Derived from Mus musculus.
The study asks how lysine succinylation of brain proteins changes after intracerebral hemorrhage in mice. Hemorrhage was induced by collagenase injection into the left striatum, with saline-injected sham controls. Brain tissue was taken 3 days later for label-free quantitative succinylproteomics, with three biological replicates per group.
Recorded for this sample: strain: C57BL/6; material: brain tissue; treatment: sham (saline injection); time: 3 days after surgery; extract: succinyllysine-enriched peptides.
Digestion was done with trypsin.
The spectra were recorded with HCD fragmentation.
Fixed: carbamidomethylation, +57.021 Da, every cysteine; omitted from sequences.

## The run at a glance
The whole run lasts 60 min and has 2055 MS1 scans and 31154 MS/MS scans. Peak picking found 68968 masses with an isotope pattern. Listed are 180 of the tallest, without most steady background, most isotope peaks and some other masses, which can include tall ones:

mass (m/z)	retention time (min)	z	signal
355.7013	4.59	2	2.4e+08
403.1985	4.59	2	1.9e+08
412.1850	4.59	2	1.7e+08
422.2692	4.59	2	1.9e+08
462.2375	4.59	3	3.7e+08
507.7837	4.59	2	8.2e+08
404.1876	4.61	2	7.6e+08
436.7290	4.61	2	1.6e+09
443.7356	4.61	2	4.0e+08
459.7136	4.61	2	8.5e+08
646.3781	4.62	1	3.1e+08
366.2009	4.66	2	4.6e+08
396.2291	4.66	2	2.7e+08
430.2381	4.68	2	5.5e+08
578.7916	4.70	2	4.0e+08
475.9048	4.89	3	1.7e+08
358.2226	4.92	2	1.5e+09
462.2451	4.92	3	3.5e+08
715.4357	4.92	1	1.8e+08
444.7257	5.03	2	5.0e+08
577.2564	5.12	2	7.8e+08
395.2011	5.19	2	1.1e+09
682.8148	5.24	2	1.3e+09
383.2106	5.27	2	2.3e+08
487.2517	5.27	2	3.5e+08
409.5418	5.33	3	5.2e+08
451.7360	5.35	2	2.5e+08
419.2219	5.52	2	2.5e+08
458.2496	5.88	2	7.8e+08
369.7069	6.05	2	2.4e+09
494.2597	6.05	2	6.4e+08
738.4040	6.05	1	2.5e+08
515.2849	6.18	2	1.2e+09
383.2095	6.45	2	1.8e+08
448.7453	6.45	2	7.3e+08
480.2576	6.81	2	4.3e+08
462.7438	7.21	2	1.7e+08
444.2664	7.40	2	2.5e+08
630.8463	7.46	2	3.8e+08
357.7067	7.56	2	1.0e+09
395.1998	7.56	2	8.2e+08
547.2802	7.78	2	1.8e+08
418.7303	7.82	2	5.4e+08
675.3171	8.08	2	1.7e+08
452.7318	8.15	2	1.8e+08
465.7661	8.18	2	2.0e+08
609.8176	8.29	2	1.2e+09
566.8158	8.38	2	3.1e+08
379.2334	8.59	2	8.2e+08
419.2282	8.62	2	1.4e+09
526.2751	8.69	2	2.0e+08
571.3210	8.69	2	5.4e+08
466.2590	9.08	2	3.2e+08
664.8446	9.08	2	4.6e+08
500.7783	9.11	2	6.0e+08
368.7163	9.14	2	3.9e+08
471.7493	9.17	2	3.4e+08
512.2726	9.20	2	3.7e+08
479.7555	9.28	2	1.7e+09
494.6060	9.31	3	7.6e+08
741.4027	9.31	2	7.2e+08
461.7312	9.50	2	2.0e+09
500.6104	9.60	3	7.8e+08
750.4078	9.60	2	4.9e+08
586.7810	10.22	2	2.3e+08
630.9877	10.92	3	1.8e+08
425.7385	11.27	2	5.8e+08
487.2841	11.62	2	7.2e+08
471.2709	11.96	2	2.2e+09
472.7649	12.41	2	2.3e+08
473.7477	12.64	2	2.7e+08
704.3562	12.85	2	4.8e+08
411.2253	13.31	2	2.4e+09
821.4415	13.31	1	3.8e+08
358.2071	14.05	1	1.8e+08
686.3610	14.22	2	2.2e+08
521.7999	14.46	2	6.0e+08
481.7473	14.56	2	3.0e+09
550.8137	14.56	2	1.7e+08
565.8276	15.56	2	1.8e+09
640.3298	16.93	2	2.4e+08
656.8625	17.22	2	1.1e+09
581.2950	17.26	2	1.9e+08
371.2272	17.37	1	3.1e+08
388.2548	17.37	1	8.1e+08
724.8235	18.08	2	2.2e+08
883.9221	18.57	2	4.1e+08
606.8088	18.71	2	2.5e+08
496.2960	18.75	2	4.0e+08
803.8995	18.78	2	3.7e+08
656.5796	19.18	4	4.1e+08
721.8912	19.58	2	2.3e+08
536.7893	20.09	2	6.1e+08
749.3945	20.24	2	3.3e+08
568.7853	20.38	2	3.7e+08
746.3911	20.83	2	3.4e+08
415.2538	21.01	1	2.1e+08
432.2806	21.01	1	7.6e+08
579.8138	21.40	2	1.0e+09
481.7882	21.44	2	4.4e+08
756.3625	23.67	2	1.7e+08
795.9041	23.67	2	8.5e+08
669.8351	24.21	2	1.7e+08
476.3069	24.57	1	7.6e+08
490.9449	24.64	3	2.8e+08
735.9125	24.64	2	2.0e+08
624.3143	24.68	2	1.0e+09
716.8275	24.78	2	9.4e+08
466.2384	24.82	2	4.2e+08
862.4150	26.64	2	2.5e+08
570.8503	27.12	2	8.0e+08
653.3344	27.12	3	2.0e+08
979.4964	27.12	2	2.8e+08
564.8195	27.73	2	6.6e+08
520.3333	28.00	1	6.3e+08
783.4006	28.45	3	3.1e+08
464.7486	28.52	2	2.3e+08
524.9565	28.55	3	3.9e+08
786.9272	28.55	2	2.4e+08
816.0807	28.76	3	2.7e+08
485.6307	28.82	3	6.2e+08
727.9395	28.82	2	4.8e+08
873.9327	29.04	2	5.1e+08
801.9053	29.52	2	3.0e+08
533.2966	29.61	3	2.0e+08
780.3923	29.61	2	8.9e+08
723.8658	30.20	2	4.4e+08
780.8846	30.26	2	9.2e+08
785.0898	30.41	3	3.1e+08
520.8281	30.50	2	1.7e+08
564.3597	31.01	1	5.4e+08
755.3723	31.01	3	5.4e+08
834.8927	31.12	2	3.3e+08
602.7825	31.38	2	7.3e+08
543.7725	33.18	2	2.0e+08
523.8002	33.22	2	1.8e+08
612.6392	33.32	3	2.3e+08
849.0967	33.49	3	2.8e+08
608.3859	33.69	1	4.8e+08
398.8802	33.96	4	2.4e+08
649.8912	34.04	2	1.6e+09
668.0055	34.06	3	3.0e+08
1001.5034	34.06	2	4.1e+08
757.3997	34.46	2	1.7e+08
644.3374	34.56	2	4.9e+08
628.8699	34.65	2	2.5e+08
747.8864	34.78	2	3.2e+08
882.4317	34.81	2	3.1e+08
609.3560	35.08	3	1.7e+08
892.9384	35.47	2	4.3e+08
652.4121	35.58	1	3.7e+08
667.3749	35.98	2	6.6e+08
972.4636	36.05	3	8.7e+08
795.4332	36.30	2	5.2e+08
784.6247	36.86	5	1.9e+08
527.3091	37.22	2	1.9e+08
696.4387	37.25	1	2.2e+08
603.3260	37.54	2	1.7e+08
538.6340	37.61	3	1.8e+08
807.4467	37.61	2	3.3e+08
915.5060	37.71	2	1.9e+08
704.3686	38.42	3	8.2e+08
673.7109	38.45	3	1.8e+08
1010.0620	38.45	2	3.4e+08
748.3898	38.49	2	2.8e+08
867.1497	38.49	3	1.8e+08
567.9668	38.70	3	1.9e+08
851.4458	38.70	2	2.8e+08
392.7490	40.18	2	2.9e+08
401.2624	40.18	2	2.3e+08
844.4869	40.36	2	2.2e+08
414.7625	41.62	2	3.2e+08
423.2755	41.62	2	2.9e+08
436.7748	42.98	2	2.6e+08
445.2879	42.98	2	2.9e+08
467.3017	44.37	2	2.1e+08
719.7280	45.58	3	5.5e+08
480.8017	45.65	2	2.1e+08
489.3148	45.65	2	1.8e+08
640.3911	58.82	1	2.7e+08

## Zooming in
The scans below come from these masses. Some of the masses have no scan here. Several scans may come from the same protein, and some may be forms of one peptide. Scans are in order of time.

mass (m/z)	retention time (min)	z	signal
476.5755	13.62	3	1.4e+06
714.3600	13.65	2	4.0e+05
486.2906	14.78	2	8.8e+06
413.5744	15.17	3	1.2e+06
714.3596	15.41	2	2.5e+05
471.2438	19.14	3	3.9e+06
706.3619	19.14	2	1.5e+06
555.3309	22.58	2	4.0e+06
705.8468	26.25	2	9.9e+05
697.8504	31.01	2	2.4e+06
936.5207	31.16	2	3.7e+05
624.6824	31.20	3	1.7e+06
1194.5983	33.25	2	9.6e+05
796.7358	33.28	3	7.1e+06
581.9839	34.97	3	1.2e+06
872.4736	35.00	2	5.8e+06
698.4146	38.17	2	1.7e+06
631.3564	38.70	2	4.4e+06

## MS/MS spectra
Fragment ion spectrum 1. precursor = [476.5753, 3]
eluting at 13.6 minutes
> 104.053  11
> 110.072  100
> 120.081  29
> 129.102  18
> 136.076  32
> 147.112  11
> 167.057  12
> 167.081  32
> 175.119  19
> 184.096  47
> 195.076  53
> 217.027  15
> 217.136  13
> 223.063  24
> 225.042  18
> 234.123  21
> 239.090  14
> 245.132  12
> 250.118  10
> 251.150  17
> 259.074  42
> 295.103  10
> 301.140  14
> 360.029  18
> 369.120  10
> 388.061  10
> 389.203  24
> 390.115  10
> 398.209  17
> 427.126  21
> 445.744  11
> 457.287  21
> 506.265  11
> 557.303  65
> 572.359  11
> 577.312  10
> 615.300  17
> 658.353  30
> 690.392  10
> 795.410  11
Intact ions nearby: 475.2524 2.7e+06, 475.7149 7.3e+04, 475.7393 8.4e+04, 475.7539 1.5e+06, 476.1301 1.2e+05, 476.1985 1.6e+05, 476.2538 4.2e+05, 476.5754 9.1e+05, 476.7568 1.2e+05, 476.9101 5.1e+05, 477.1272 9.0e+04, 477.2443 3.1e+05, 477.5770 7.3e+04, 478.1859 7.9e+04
Candidates, best first:
* QM(+15.99)MLIHTPK(+100.02)GR	favoured
* QMM(+15.99)LIHTPK(+100.02)GR	outside chance
Positional isomers that this scan does not fully resolve.
Labelled peaks, taking the likeliest candidate: 104.053 is imm(M) | 110.072 is imm(H) | 175.119 is y1 | 217.136 is int(ML-28) | 245.132 is int(ML) | 251.150 is int(IH) | 259.074 is b2-17 | 389.203 is y6-18^2+ | 390.115 is b3-17 | 398.209 is y6^2+ | 445.744 is y7-18^2+ | 557.303 is y4 | 615.300 is b5-18 | 658.353 is y5 | 795.410 is y6

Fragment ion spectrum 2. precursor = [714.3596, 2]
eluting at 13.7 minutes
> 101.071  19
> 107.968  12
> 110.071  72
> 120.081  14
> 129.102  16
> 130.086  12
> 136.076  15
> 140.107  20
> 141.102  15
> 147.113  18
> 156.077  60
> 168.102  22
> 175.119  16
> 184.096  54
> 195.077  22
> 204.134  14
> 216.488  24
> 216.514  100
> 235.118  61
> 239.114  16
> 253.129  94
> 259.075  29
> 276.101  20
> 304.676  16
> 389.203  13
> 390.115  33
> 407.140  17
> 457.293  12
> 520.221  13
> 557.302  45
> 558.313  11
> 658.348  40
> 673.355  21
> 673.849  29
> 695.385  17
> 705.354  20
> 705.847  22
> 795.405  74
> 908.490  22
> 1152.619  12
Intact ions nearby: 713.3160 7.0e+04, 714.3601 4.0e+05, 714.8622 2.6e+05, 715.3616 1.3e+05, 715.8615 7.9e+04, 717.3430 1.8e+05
Candidates, best first:
* QM(+15.99)MLIHTPK(+100.02)GR	secure
Labelled peaks: 101.071 is a1 | 110.071 is imm(H) | 175.119 is y1 | 239.114 is int(HT) | 259.075 is b2-17 | 276.101 is b2 | 389.203 is y6-18^2+ | 390.115 is b3-17 | 407.140 is b3 | 520.221 is b4 | 557.302 is y4 | 658.348 is y5 | 705.354 is prec-18^2+ | 705.847 is prec-17^2+ | 795.405 is y6 | 908.490 is y7 | 1152.619 is y9

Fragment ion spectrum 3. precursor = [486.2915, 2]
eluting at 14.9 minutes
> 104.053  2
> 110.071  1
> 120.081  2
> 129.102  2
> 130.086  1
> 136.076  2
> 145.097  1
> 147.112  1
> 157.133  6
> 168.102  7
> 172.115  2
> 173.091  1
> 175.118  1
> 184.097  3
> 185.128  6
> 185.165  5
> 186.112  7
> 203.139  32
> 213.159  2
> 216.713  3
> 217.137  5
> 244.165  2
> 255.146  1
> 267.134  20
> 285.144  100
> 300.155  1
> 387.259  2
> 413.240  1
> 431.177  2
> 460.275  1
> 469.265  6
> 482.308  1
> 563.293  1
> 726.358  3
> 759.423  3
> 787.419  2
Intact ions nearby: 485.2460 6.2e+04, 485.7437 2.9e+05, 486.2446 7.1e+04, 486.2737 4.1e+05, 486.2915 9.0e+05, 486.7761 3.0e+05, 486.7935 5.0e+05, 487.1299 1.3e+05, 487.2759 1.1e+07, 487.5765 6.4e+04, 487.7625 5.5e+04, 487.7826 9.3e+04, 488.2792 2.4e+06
Candidates, best first:
* VLAK(+100.02)LAEK	uncertain
Labelled peaks: 129.102 is y1-18 | 130.086 is y1-17 | 147.112 is y1 | 185.165 is a2 | 213.159 is b2 | 413.240 is b7^2+ | 460.275 is y4 | 759.423 is y6

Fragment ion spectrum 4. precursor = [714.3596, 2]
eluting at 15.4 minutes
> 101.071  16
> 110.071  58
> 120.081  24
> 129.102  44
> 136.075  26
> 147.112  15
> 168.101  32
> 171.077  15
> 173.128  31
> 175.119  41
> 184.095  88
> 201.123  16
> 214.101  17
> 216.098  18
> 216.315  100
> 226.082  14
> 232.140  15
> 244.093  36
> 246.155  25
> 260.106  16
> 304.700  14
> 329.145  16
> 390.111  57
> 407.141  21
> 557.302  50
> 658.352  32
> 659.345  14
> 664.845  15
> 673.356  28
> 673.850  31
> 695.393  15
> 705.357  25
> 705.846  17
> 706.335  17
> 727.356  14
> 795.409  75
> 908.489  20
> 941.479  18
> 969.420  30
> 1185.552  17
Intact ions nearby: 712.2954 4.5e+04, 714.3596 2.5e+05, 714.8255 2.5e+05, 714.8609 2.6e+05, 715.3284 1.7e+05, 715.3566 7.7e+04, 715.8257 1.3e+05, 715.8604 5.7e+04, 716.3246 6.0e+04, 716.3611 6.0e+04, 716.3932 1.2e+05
Same precursor as scan 2, but 2 min later. A modification may sit on another residue here, which would move the fragments between the two sites. Recurring here: scan 2's b3, y1, y4, y5, y6 and y7.
Candidates, best first:
* QMM(+15.99)LIHTPK(+100.02)GR	secure
Labelled peaks: 101.071 is a1 | 110.071 is imm(H) | 175.119 is y1 | 232.140 is y2 | 260.106 is b2 | 390.111 is b3-17 | 407.141 is b3 | 557.302 is y4 | 658.352 is y5 | 705.357 is prec-18^2+ | 705.846 is prec-17^2+ | 795.409 is y6 | 908.489 is y7

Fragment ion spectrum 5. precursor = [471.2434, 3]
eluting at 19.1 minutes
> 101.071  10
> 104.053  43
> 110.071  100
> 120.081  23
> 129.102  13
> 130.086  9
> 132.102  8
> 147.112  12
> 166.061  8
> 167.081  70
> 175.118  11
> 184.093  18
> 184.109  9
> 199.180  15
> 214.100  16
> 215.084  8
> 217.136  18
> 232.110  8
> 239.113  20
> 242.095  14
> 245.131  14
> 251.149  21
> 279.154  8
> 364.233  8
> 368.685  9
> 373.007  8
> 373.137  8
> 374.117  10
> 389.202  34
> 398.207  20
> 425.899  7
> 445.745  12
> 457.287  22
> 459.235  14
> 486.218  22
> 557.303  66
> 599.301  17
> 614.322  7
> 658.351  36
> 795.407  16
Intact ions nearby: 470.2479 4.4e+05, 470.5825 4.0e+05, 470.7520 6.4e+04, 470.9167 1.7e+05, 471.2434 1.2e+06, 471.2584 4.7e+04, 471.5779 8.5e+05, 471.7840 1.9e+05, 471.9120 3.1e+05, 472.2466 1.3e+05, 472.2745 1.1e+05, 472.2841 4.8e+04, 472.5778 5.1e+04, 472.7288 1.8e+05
Against scan 2, the neutral mass is about 16.00 Da lighter. The peaks in common include scan 2's y1, y4, y5 and y6.
Candidates, best first:
* QMMLIHTPK(+100.02)GR	probable
Labelled peaks: 101.071 is a1 | 104.053 is imm(M) | 110.071 is imm(H) | 175.118 is y1 | 217.136 is int(ML-28) | 232.110 is a2 | 239.113 is int(HT) | 242.095 is b2-18 | 245.131 is int(ML) | 251.149 is int(IH) | 279.154 is y4^2+ | 364.233 is int(LIH) | 368.685 is b6-18^2+ | 373.137 is b3-18 | 374.117 is b3-17 | 389.202 is y6-18^2+ | 398.207 is y6^2+ | 445.745 is y7-18^2+ | 486.218 is b4-18 | 557.303 is y4 | 599.301 is b5-18 | 658.351 is y5 | 795.407 is y6

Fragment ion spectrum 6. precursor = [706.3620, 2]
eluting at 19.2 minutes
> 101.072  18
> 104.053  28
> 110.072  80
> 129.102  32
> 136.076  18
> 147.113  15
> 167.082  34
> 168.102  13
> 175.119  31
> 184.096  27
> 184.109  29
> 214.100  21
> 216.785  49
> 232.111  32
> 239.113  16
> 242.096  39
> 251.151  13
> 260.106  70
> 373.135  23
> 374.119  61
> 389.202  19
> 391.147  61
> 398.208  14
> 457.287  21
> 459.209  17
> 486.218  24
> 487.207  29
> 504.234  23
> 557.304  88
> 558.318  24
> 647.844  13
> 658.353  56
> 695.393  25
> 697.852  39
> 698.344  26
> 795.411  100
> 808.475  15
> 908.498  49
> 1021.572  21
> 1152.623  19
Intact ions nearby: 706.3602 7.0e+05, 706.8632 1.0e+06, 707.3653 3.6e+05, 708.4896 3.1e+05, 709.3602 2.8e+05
Same neutral mass as scan 5, at another charge and at about the same time. Recurring here: that scan's y1, y4, y5, y6 and y6^2+.
Candidates, best first:
* QMMLIHTPK(+100.02)GR	secure
Labelled peaks: 101.072 is a1 | 104.053 is imm(M) | 110.072 is imm(H) | 175.119 is y1 | 232.111 is a2 | 239.113 is int(HT) | 242.096 is b2-18 | 251.151 is int(IH) | 260.106 is b2 | 373.135 is b3-18 | 374.119 is b3-17 | 389.202 is y6-18^2+ | 391.147 is b3 | 398.208 is y6^2+ | 486.218 is b4-18 | 487.207 is b4-17 | 504.234 is b4 | 557.304 is y4 | 658.353 is y5 | 697.852 is prec-17^2+ | 795.411 is y6 | 908.498 is y7 | 1021.572 is y8 | 1152.623 is y9

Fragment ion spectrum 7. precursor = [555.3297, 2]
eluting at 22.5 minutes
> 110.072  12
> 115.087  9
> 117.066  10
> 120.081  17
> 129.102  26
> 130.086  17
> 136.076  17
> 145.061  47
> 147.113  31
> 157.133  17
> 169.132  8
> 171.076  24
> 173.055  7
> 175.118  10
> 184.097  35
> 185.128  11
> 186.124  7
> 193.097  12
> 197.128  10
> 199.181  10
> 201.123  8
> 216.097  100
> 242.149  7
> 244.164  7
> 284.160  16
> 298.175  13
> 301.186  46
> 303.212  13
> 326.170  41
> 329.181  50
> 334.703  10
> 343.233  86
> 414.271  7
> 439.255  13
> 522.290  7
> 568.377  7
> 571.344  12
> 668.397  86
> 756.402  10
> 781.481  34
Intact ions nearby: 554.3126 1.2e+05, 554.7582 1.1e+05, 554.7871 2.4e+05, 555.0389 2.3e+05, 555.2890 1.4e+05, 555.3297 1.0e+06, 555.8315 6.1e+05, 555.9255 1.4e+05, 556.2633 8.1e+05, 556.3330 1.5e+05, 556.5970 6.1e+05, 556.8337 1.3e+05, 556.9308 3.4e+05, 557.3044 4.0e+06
Candidates, best first:
* SGAILPK(+100.02)PVK	secure
Labelled peaks: 117.066 is a2 | 129.102 is y1-18 | 130.086 is y1-17 | 145.061 is b2 | 147.113 is y1 | 157.133 is int(AI-28) | 169.132 is int(PV-28) | 185.128 is int(AI) | 197.128 is int(PV) | 216.097 is b3 | 242.149 is int(GAI) | 298.175 is int(PK(+100.02)-28) | 301.186 is a4 | 326.170 is int(PK(+100.02)) | 329.181 is b4 | 334.703 is y5^2+ | 343.233 is y3 | 439.255 is int(LPK(+100.02)) | 522.290 is int(PK(+100.02)PV) | 571.344 is y4 | 668.397 is y5 | 781.481 is y6

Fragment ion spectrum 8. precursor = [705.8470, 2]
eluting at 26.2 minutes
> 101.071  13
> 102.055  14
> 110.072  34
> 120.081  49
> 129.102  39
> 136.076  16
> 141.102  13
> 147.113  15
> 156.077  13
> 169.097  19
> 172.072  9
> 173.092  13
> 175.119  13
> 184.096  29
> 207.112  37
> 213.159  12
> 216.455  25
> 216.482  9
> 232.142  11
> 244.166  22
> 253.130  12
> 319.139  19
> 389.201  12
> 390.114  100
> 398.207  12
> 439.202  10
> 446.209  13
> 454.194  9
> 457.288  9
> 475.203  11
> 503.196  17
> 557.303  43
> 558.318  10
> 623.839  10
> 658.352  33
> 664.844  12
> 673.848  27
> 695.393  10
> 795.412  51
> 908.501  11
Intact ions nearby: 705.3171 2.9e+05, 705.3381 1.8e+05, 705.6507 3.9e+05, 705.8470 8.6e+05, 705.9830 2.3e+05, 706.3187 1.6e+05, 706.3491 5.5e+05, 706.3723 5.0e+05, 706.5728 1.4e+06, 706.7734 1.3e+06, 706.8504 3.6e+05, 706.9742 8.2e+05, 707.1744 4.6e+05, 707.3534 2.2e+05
Relative to scan 2, the neutral mass is about 17.03 Da lighter. Recurring here: that scan's y1, y4, y5, y6 and y7. Shifted by that mass: scan 2's b3 to 390.114, b4 to 503.196.
Candidates, best first:
* (-17.03)-QMM(+15.99)LIHTPK(+100.02)GR	probable
* (-17.03)-QM(+15.99)MLIHTPK(+100.02)GR	outside chance
Positional isomers that this scan does not fully resolve.
Labelled peaks, taking the likeliest candidate: 101.071 is imm(Q) | 110.072 is imm(H) | 175.119 is y1 | 232.142 is y2 | 389.201 is y6-18^2+ | 390.114 is b3 | 398.207 is y6^2+ | 439.202 is b4-64 | 475.203 is a4 | 503.196 is b4 | 557.303 is y4 | 658.352 is y5 | 673.848 is prec-64^2+ | 795.412 is y6 | 908.501 is y7

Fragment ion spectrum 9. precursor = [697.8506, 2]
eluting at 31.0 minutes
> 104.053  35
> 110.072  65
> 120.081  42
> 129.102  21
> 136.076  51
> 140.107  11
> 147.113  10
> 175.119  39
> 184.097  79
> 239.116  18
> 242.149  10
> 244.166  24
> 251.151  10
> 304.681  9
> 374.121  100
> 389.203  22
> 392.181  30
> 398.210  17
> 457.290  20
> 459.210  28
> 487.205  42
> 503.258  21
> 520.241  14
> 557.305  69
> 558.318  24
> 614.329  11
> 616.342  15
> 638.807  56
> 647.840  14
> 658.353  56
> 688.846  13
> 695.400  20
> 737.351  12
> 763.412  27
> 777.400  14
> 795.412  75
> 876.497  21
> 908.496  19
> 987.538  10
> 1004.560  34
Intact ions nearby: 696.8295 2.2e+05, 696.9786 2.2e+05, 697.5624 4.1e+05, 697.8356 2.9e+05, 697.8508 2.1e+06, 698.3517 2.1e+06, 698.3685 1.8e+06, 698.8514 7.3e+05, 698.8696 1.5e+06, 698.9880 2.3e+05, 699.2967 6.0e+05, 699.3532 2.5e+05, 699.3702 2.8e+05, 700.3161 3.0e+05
Compared with scan 8, this peptide measures about 15.99 Da lighter. Shared peaks include scan 8's y1, y4, y5, y6, y6^2+ and y7. Shifted by that mass: scan 8's b3 to 374.121, b4 to 487.205.
Candidates, best first:
* (-17.03)-QMMLIHTPK(+100.02)GR	secure
Labelled peaks: 104.053 is imm(M) | 110.072 is imm(H) | 175.119 is y1 | 239.116 is int(HT) | 251.151 is int(IH) | 374.121 is b3 | 389.203 is y6-18^2+ | 398.210 is y6^2+ | 459.210 is a4 | 487.205 is b4 | 557.305 is y4 | 658.353 is y5 | 688.846 is prec-18^2+ | 737.351 is b6 | 777.400 is y6-18 | 795.412 is y6 | 908.496 is y7 | 1004.560 is y8-17

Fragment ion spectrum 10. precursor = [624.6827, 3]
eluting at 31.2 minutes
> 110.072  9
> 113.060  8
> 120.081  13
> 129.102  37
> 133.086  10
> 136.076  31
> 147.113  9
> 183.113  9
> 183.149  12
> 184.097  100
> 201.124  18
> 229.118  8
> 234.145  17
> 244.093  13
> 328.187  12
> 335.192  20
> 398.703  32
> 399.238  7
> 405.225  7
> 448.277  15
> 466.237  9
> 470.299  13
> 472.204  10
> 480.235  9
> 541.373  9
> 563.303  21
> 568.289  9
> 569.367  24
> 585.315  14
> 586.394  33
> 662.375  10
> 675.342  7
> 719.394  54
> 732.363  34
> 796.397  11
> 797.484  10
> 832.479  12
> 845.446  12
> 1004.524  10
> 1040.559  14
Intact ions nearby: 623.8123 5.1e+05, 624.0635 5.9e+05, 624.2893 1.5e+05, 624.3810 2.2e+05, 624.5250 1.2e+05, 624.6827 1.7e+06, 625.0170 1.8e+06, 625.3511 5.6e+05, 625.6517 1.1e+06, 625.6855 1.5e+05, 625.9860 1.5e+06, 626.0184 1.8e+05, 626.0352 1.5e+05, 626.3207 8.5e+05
Candidates, best first:
* KIEVVK(+100.02)AGDLGVDLTSK	secure
Labelled peaks: 129.102 is y1-18 | 147.113 is y1 | 234.145 is y2 | 244.093 is int(AGD) | 328.187 is int(EVV) | 335.192 is y3 | 399.238 is b6^2+ | 448.277 is y4 | 470.299 is b4 | 472.204 is int(K(+100.02)AGD) | 541.373 is a5 | 563.303 is y5 | 569.367 is b5 | 662.375 is y6 | 719.394 is y7 | 797.484 is b6 | 832.479 is y8 | 1004.524 is y10 | 1040.559 is b9

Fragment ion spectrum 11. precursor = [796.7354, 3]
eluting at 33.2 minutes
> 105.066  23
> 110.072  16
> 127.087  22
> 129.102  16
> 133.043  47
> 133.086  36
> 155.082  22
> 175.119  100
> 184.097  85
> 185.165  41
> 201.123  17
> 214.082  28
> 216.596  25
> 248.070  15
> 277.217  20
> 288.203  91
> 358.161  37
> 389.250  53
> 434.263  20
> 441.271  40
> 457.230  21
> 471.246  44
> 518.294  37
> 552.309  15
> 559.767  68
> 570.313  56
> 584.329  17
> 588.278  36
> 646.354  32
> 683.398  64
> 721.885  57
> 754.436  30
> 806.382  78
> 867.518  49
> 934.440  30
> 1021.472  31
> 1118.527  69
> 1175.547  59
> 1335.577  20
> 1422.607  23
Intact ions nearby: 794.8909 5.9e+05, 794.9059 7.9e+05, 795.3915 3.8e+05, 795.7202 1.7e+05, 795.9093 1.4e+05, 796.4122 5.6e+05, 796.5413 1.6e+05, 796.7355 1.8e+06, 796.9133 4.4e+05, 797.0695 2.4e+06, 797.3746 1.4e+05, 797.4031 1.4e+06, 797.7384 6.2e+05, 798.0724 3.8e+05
Candidates, best first:
* LVK(+100.02)EIIAVSCGPSQCQETIR	secure
Labelled peaks: 127.087 is int(GP-28) | 133.043 is imm(C(cam)) | 155.082 is int(GP) | 175.119 is y1 | 185.165 is a2 | 248.070 is int(SC) | 288.203 is y2 | 358.161 is int(K(+100.02)E) | 389.250 is y3 | 434.263 is b7^2+ | 441.271 is b3 | 457.230 is int(VK(+100.02)E) | 471.246 is int(K(+100.02)EI) | 518.294 is y4 | 559.767 is y9^2+ | 570.313 is b4 | 584.329 is int(K(+100.02)EII) | 588.278 is y10^2+ | 646.354 is y5 | 683.398 is b5 | 806.382 is y6 | 867.518 is b7 | 934.440 is y7 | 1021.472 is y8 | 1118.527 is y9 | 1175.547 is y10 | 1335.577 is y11 | 1422.607 is y12

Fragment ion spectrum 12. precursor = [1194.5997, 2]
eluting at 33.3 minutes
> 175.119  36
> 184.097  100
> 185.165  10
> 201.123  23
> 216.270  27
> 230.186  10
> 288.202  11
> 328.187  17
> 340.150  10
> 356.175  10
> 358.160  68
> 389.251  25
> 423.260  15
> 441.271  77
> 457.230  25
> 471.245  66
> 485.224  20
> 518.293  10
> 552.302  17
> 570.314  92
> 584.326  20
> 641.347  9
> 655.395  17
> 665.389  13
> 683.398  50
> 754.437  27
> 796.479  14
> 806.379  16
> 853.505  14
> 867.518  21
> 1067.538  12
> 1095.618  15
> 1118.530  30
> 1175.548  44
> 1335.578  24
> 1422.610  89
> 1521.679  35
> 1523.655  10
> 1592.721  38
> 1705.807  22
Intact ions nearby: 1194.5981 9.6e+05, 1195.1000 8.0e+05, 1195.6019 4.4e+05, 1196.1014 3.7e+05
The same neutral mass as scan 11, at another charge and at about the same time. The peaks in common include that scan's y2, y3, y4, y6, y9, y10, y11 and y12.
Candidates, best first:
* LVK(+100.02)EIIAVSCGPSQCQETIR	secure
Labelled peaks: 175.119 is y1 | 185.165 is a2 | 288.202 is y2 | 328.187 is int(VK(+100.02)) | 340.150 is int(K(+100.02)E-18) | 358.160 is int(K(+100.02)E) | 389.251 is y3 | 423.260 is b3-18 | 441.271 is b3 | 457.230 is int(VK(+100.02)E) | 471.245 is int(K(+100.02)EI) | 518.293 is y4 | 552.302 is b4-18 | 570.314 is b4 | 584.326 is int(K(+100.02)EII) | 665.389 is b5-18 | 683.398 is b5 | 796.479 is b6 | 806.379 is y6 | 867.518 is b7 | 1118.530 is y9 | 1175.548 is y10 | 1335.578 is y11 | 1422.610 is y12 | 1521.679 is y13 | 1592.721 is y14 | 1705.807 is y15

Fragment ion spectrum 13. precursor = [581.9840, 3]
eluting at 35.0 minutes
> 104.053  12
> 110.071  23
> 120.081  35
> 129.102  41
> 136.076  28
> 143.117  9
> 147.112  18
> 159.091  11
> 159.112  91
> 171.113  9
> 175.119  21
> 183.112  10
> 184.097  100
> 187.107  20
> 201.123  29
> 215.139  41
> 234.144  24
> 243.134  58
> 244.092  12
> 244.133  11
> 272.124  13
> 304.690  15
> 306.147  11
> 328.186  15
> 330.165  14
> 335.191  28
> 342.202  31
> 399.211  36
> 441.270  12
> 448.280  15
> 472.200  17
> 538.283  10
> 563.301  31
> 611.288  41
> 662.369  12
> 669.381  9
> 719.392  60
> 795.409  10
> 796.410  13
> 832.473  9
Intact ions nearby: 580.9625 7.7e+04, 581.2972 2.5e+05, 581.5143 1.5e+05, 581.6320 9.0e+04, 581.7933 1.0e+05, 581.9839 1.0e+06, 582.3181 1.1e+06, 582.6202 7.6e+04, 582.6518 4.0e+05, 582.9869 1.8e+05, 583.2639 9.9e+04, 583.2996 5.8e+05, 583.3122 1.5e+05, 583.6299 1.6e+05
Compared with scan 10, this peptide measures about 128.10 Da lighter. Shared peaks include scan 10's y1, y2, y3, y4, y5, y6, y7 and y8. Shifted by that mass: that scan's b4 to 342.202 (b3 here), b5 to 441.270 (b4 here), b6 to 669.381 (b5 here).
Candidates, best first:
* IEVVK(+100.02)AGDLGVDLTSK	secure
Labelled peaks: 129.102 is y1-18 | 147.112 is y1 | 215.139 is a2 | 234.144 is y2 | 243.134 is b2 | 244.092 is int(AGD) | 272.124 is int(GVD) | 328.186 is int(EVV) | 330.165 is int(DLT) | 335.191 is y3 | 342.202 is b3 | 441.270 is b4 | 448.280 is y4 | 472.200 is int(K(+100.02)AGD) | 538.283 is y11^2+ | 563.301 is y5 | 662.369 is y6 | 669.381 is b5 | 719.392 is y7 | 832.473 is y8

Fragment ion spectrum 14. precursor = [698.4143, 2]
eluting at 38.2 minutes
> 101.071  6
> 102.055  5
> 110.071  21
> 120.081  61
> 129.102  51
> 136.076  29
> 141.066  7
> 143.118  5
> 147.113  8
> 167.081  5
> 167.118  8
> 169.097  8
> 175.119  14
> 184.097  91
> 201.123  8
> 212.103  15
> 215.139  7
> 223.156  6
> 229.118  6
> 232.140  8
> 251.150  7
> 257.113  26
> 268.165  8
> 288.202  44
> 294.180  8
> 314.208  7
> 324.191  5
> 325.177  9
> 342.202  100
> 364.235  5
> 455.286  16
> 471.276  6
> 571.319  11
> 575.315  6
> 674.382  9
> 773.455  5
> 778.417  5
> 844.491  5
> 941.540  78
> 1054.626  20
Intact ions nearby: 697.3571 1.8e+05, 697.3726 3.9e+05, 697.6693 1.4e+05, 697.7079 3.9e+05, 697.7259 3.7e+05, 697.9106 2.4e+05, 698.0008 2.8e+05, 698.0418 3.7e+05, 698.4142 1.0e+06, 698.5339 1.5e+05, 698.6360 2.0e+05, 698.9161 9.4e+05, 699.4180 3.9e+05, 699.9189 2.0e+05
Candidates, best first:
* LK(+100.02)LPAVVTADLR	secure
Labelled peaks: 169.097 is int(PA) | 175.119 is y1 | 201.123 is int(VT) | 229.118 is int(DL) | 268.165 is int(PAV) | 288.202 is y2 | 314.208 is a2 | 324.191 is b2-18 | 325.177 is b2-17 | 342.202 is b2 | 455.286 is b3 | 471.276 is y9^2+ | 575.315 is y5 | 674.382 is y6 | 773.455 is y7 | 844.491 is y8 | 941.540 is y9 | 1054.626 is y10

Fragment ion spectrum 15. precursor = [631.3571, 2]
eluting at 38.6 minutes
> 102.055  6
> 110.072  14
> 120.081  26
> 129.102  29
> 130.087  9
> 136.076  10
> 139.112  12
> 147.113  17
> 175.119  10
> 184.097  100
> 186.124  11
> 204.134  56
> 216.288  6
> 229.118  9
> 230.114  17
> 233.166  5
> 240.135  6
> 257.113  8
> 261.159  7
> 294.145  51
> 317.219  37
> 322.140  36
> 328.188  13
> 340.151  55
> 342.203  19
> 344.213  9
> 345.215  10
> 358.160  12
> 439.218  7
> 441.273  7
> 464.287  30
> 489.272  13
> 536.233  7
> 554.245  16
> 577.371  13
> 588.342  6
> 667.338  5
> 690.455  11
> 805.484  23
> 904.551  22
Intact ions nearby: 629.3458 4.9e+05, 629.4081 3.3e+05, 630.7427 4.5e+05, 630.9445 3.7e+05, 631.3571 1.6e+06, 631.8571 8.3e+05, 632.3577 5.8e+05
Candidates, best first:
* EK(+100.02)VDLLFLGK	secure
Labelled peaks: 102.055 is a1 | 120.081 is imm(F) | 129.102 is y1-18 | 130.087 is y1-17 | 147.113 is y1 | 186.124 is y2-18 | 204.134 is y2 | 229.118 is int(DL) | 233.166 is int(LF-28) | 261.159 is int(LF) | 317.219 is y3 | 328.188 is int(K(+100.02)V) | 340.151 is b2-18 | 342.203 is int(DLL) | 358.160 is b2 | 439.218 is b3-18 | 441.273 is int(VDLL) | 464.287 is y4 | 489.272 is int(DLLF) | 554.245 is b4-18 | 577.371 is y5 | 690.455 is y6 | 805.484 is y7 | 904.551 is y8

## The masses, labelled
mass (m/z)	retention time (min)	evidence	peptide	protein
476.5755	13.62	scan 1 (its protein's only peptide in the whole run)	QM(+15.99)MLIHTPK(+100.02)GR (site uncertain)	Mtatp6 (rests on one peptide)
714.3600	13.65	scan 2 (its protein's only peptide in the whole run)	QM(+15.99)MLIHTPK(+100.02)GR	Mtatp6 (rests on one peptide)
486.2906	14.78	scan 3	VLAK(+100.02)LAEK (only a guess)	Etfb, if the peptide is right
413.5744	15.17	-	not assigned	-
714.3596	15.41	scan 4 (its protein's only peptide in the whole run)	QMM(+15.99)LIHTPK(+100.02)GR	Mtatp6 (rests on one peptide)
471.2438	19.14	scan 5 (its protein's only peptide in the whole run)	QMMLIHTPK(+100.02)GR	Mtatp6 (rests on one peptide)
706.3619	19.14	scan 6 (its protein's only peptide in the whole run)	QMMLIHTPK(+100.02)GR	Mtatp6 (rests on one peptide)
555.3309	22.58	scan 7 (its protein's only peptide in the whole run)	SGAILPK(+100.02)PVK	Smdt1 (rests on one peptide)
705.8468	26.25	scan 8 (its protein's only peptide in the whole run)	(-17.03)-QMM(+15.99)LIHTPK(+100.02)GR (site uncertain)	Mtatp6 (rests on one peptide)
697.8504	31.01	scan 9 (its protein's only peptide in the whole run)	(-17.03)-QMMLIHTPK(+100.02)GR	Mtatp6 (rests on one peptide)
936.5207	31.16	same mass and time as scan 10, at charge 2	KIEVVK(+100.02)AGDLGVDLTSK	Etfb
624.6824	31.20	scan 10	KIEVVK(+100.02)AGDLGVDLTSK	Etfb
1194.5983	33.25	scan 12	LVK(+100.02)EIIAVSCGPSQCQETIR	Etfb
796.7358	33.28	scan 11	LVK(+100.02)EIIAVSCGPSQCQETIR	Etfb
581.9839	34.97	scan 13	IEVVK(+100.02)AGDLGVDLTSK	Etfb
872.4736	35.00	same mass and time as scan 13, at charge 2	IEVVK(+100.02)AGDLGVDLTSK	Etfb
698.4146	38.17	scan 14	LK(+100.02)LPAVVTADLR	Etfb
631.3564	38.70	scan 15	EK(+100.02)VDLLFLGK	Etfb

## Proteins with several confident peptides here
- Scans 10, 11, 12, 13, 14 and 15: 5 peptides of Electron transfer flavoprotein subunit beta (Etfb, Q9DCW4). These scans cover residues 57-76, 115-124, 175-186 and 205-221 of its 255 residues. Scan 3 may belong here too.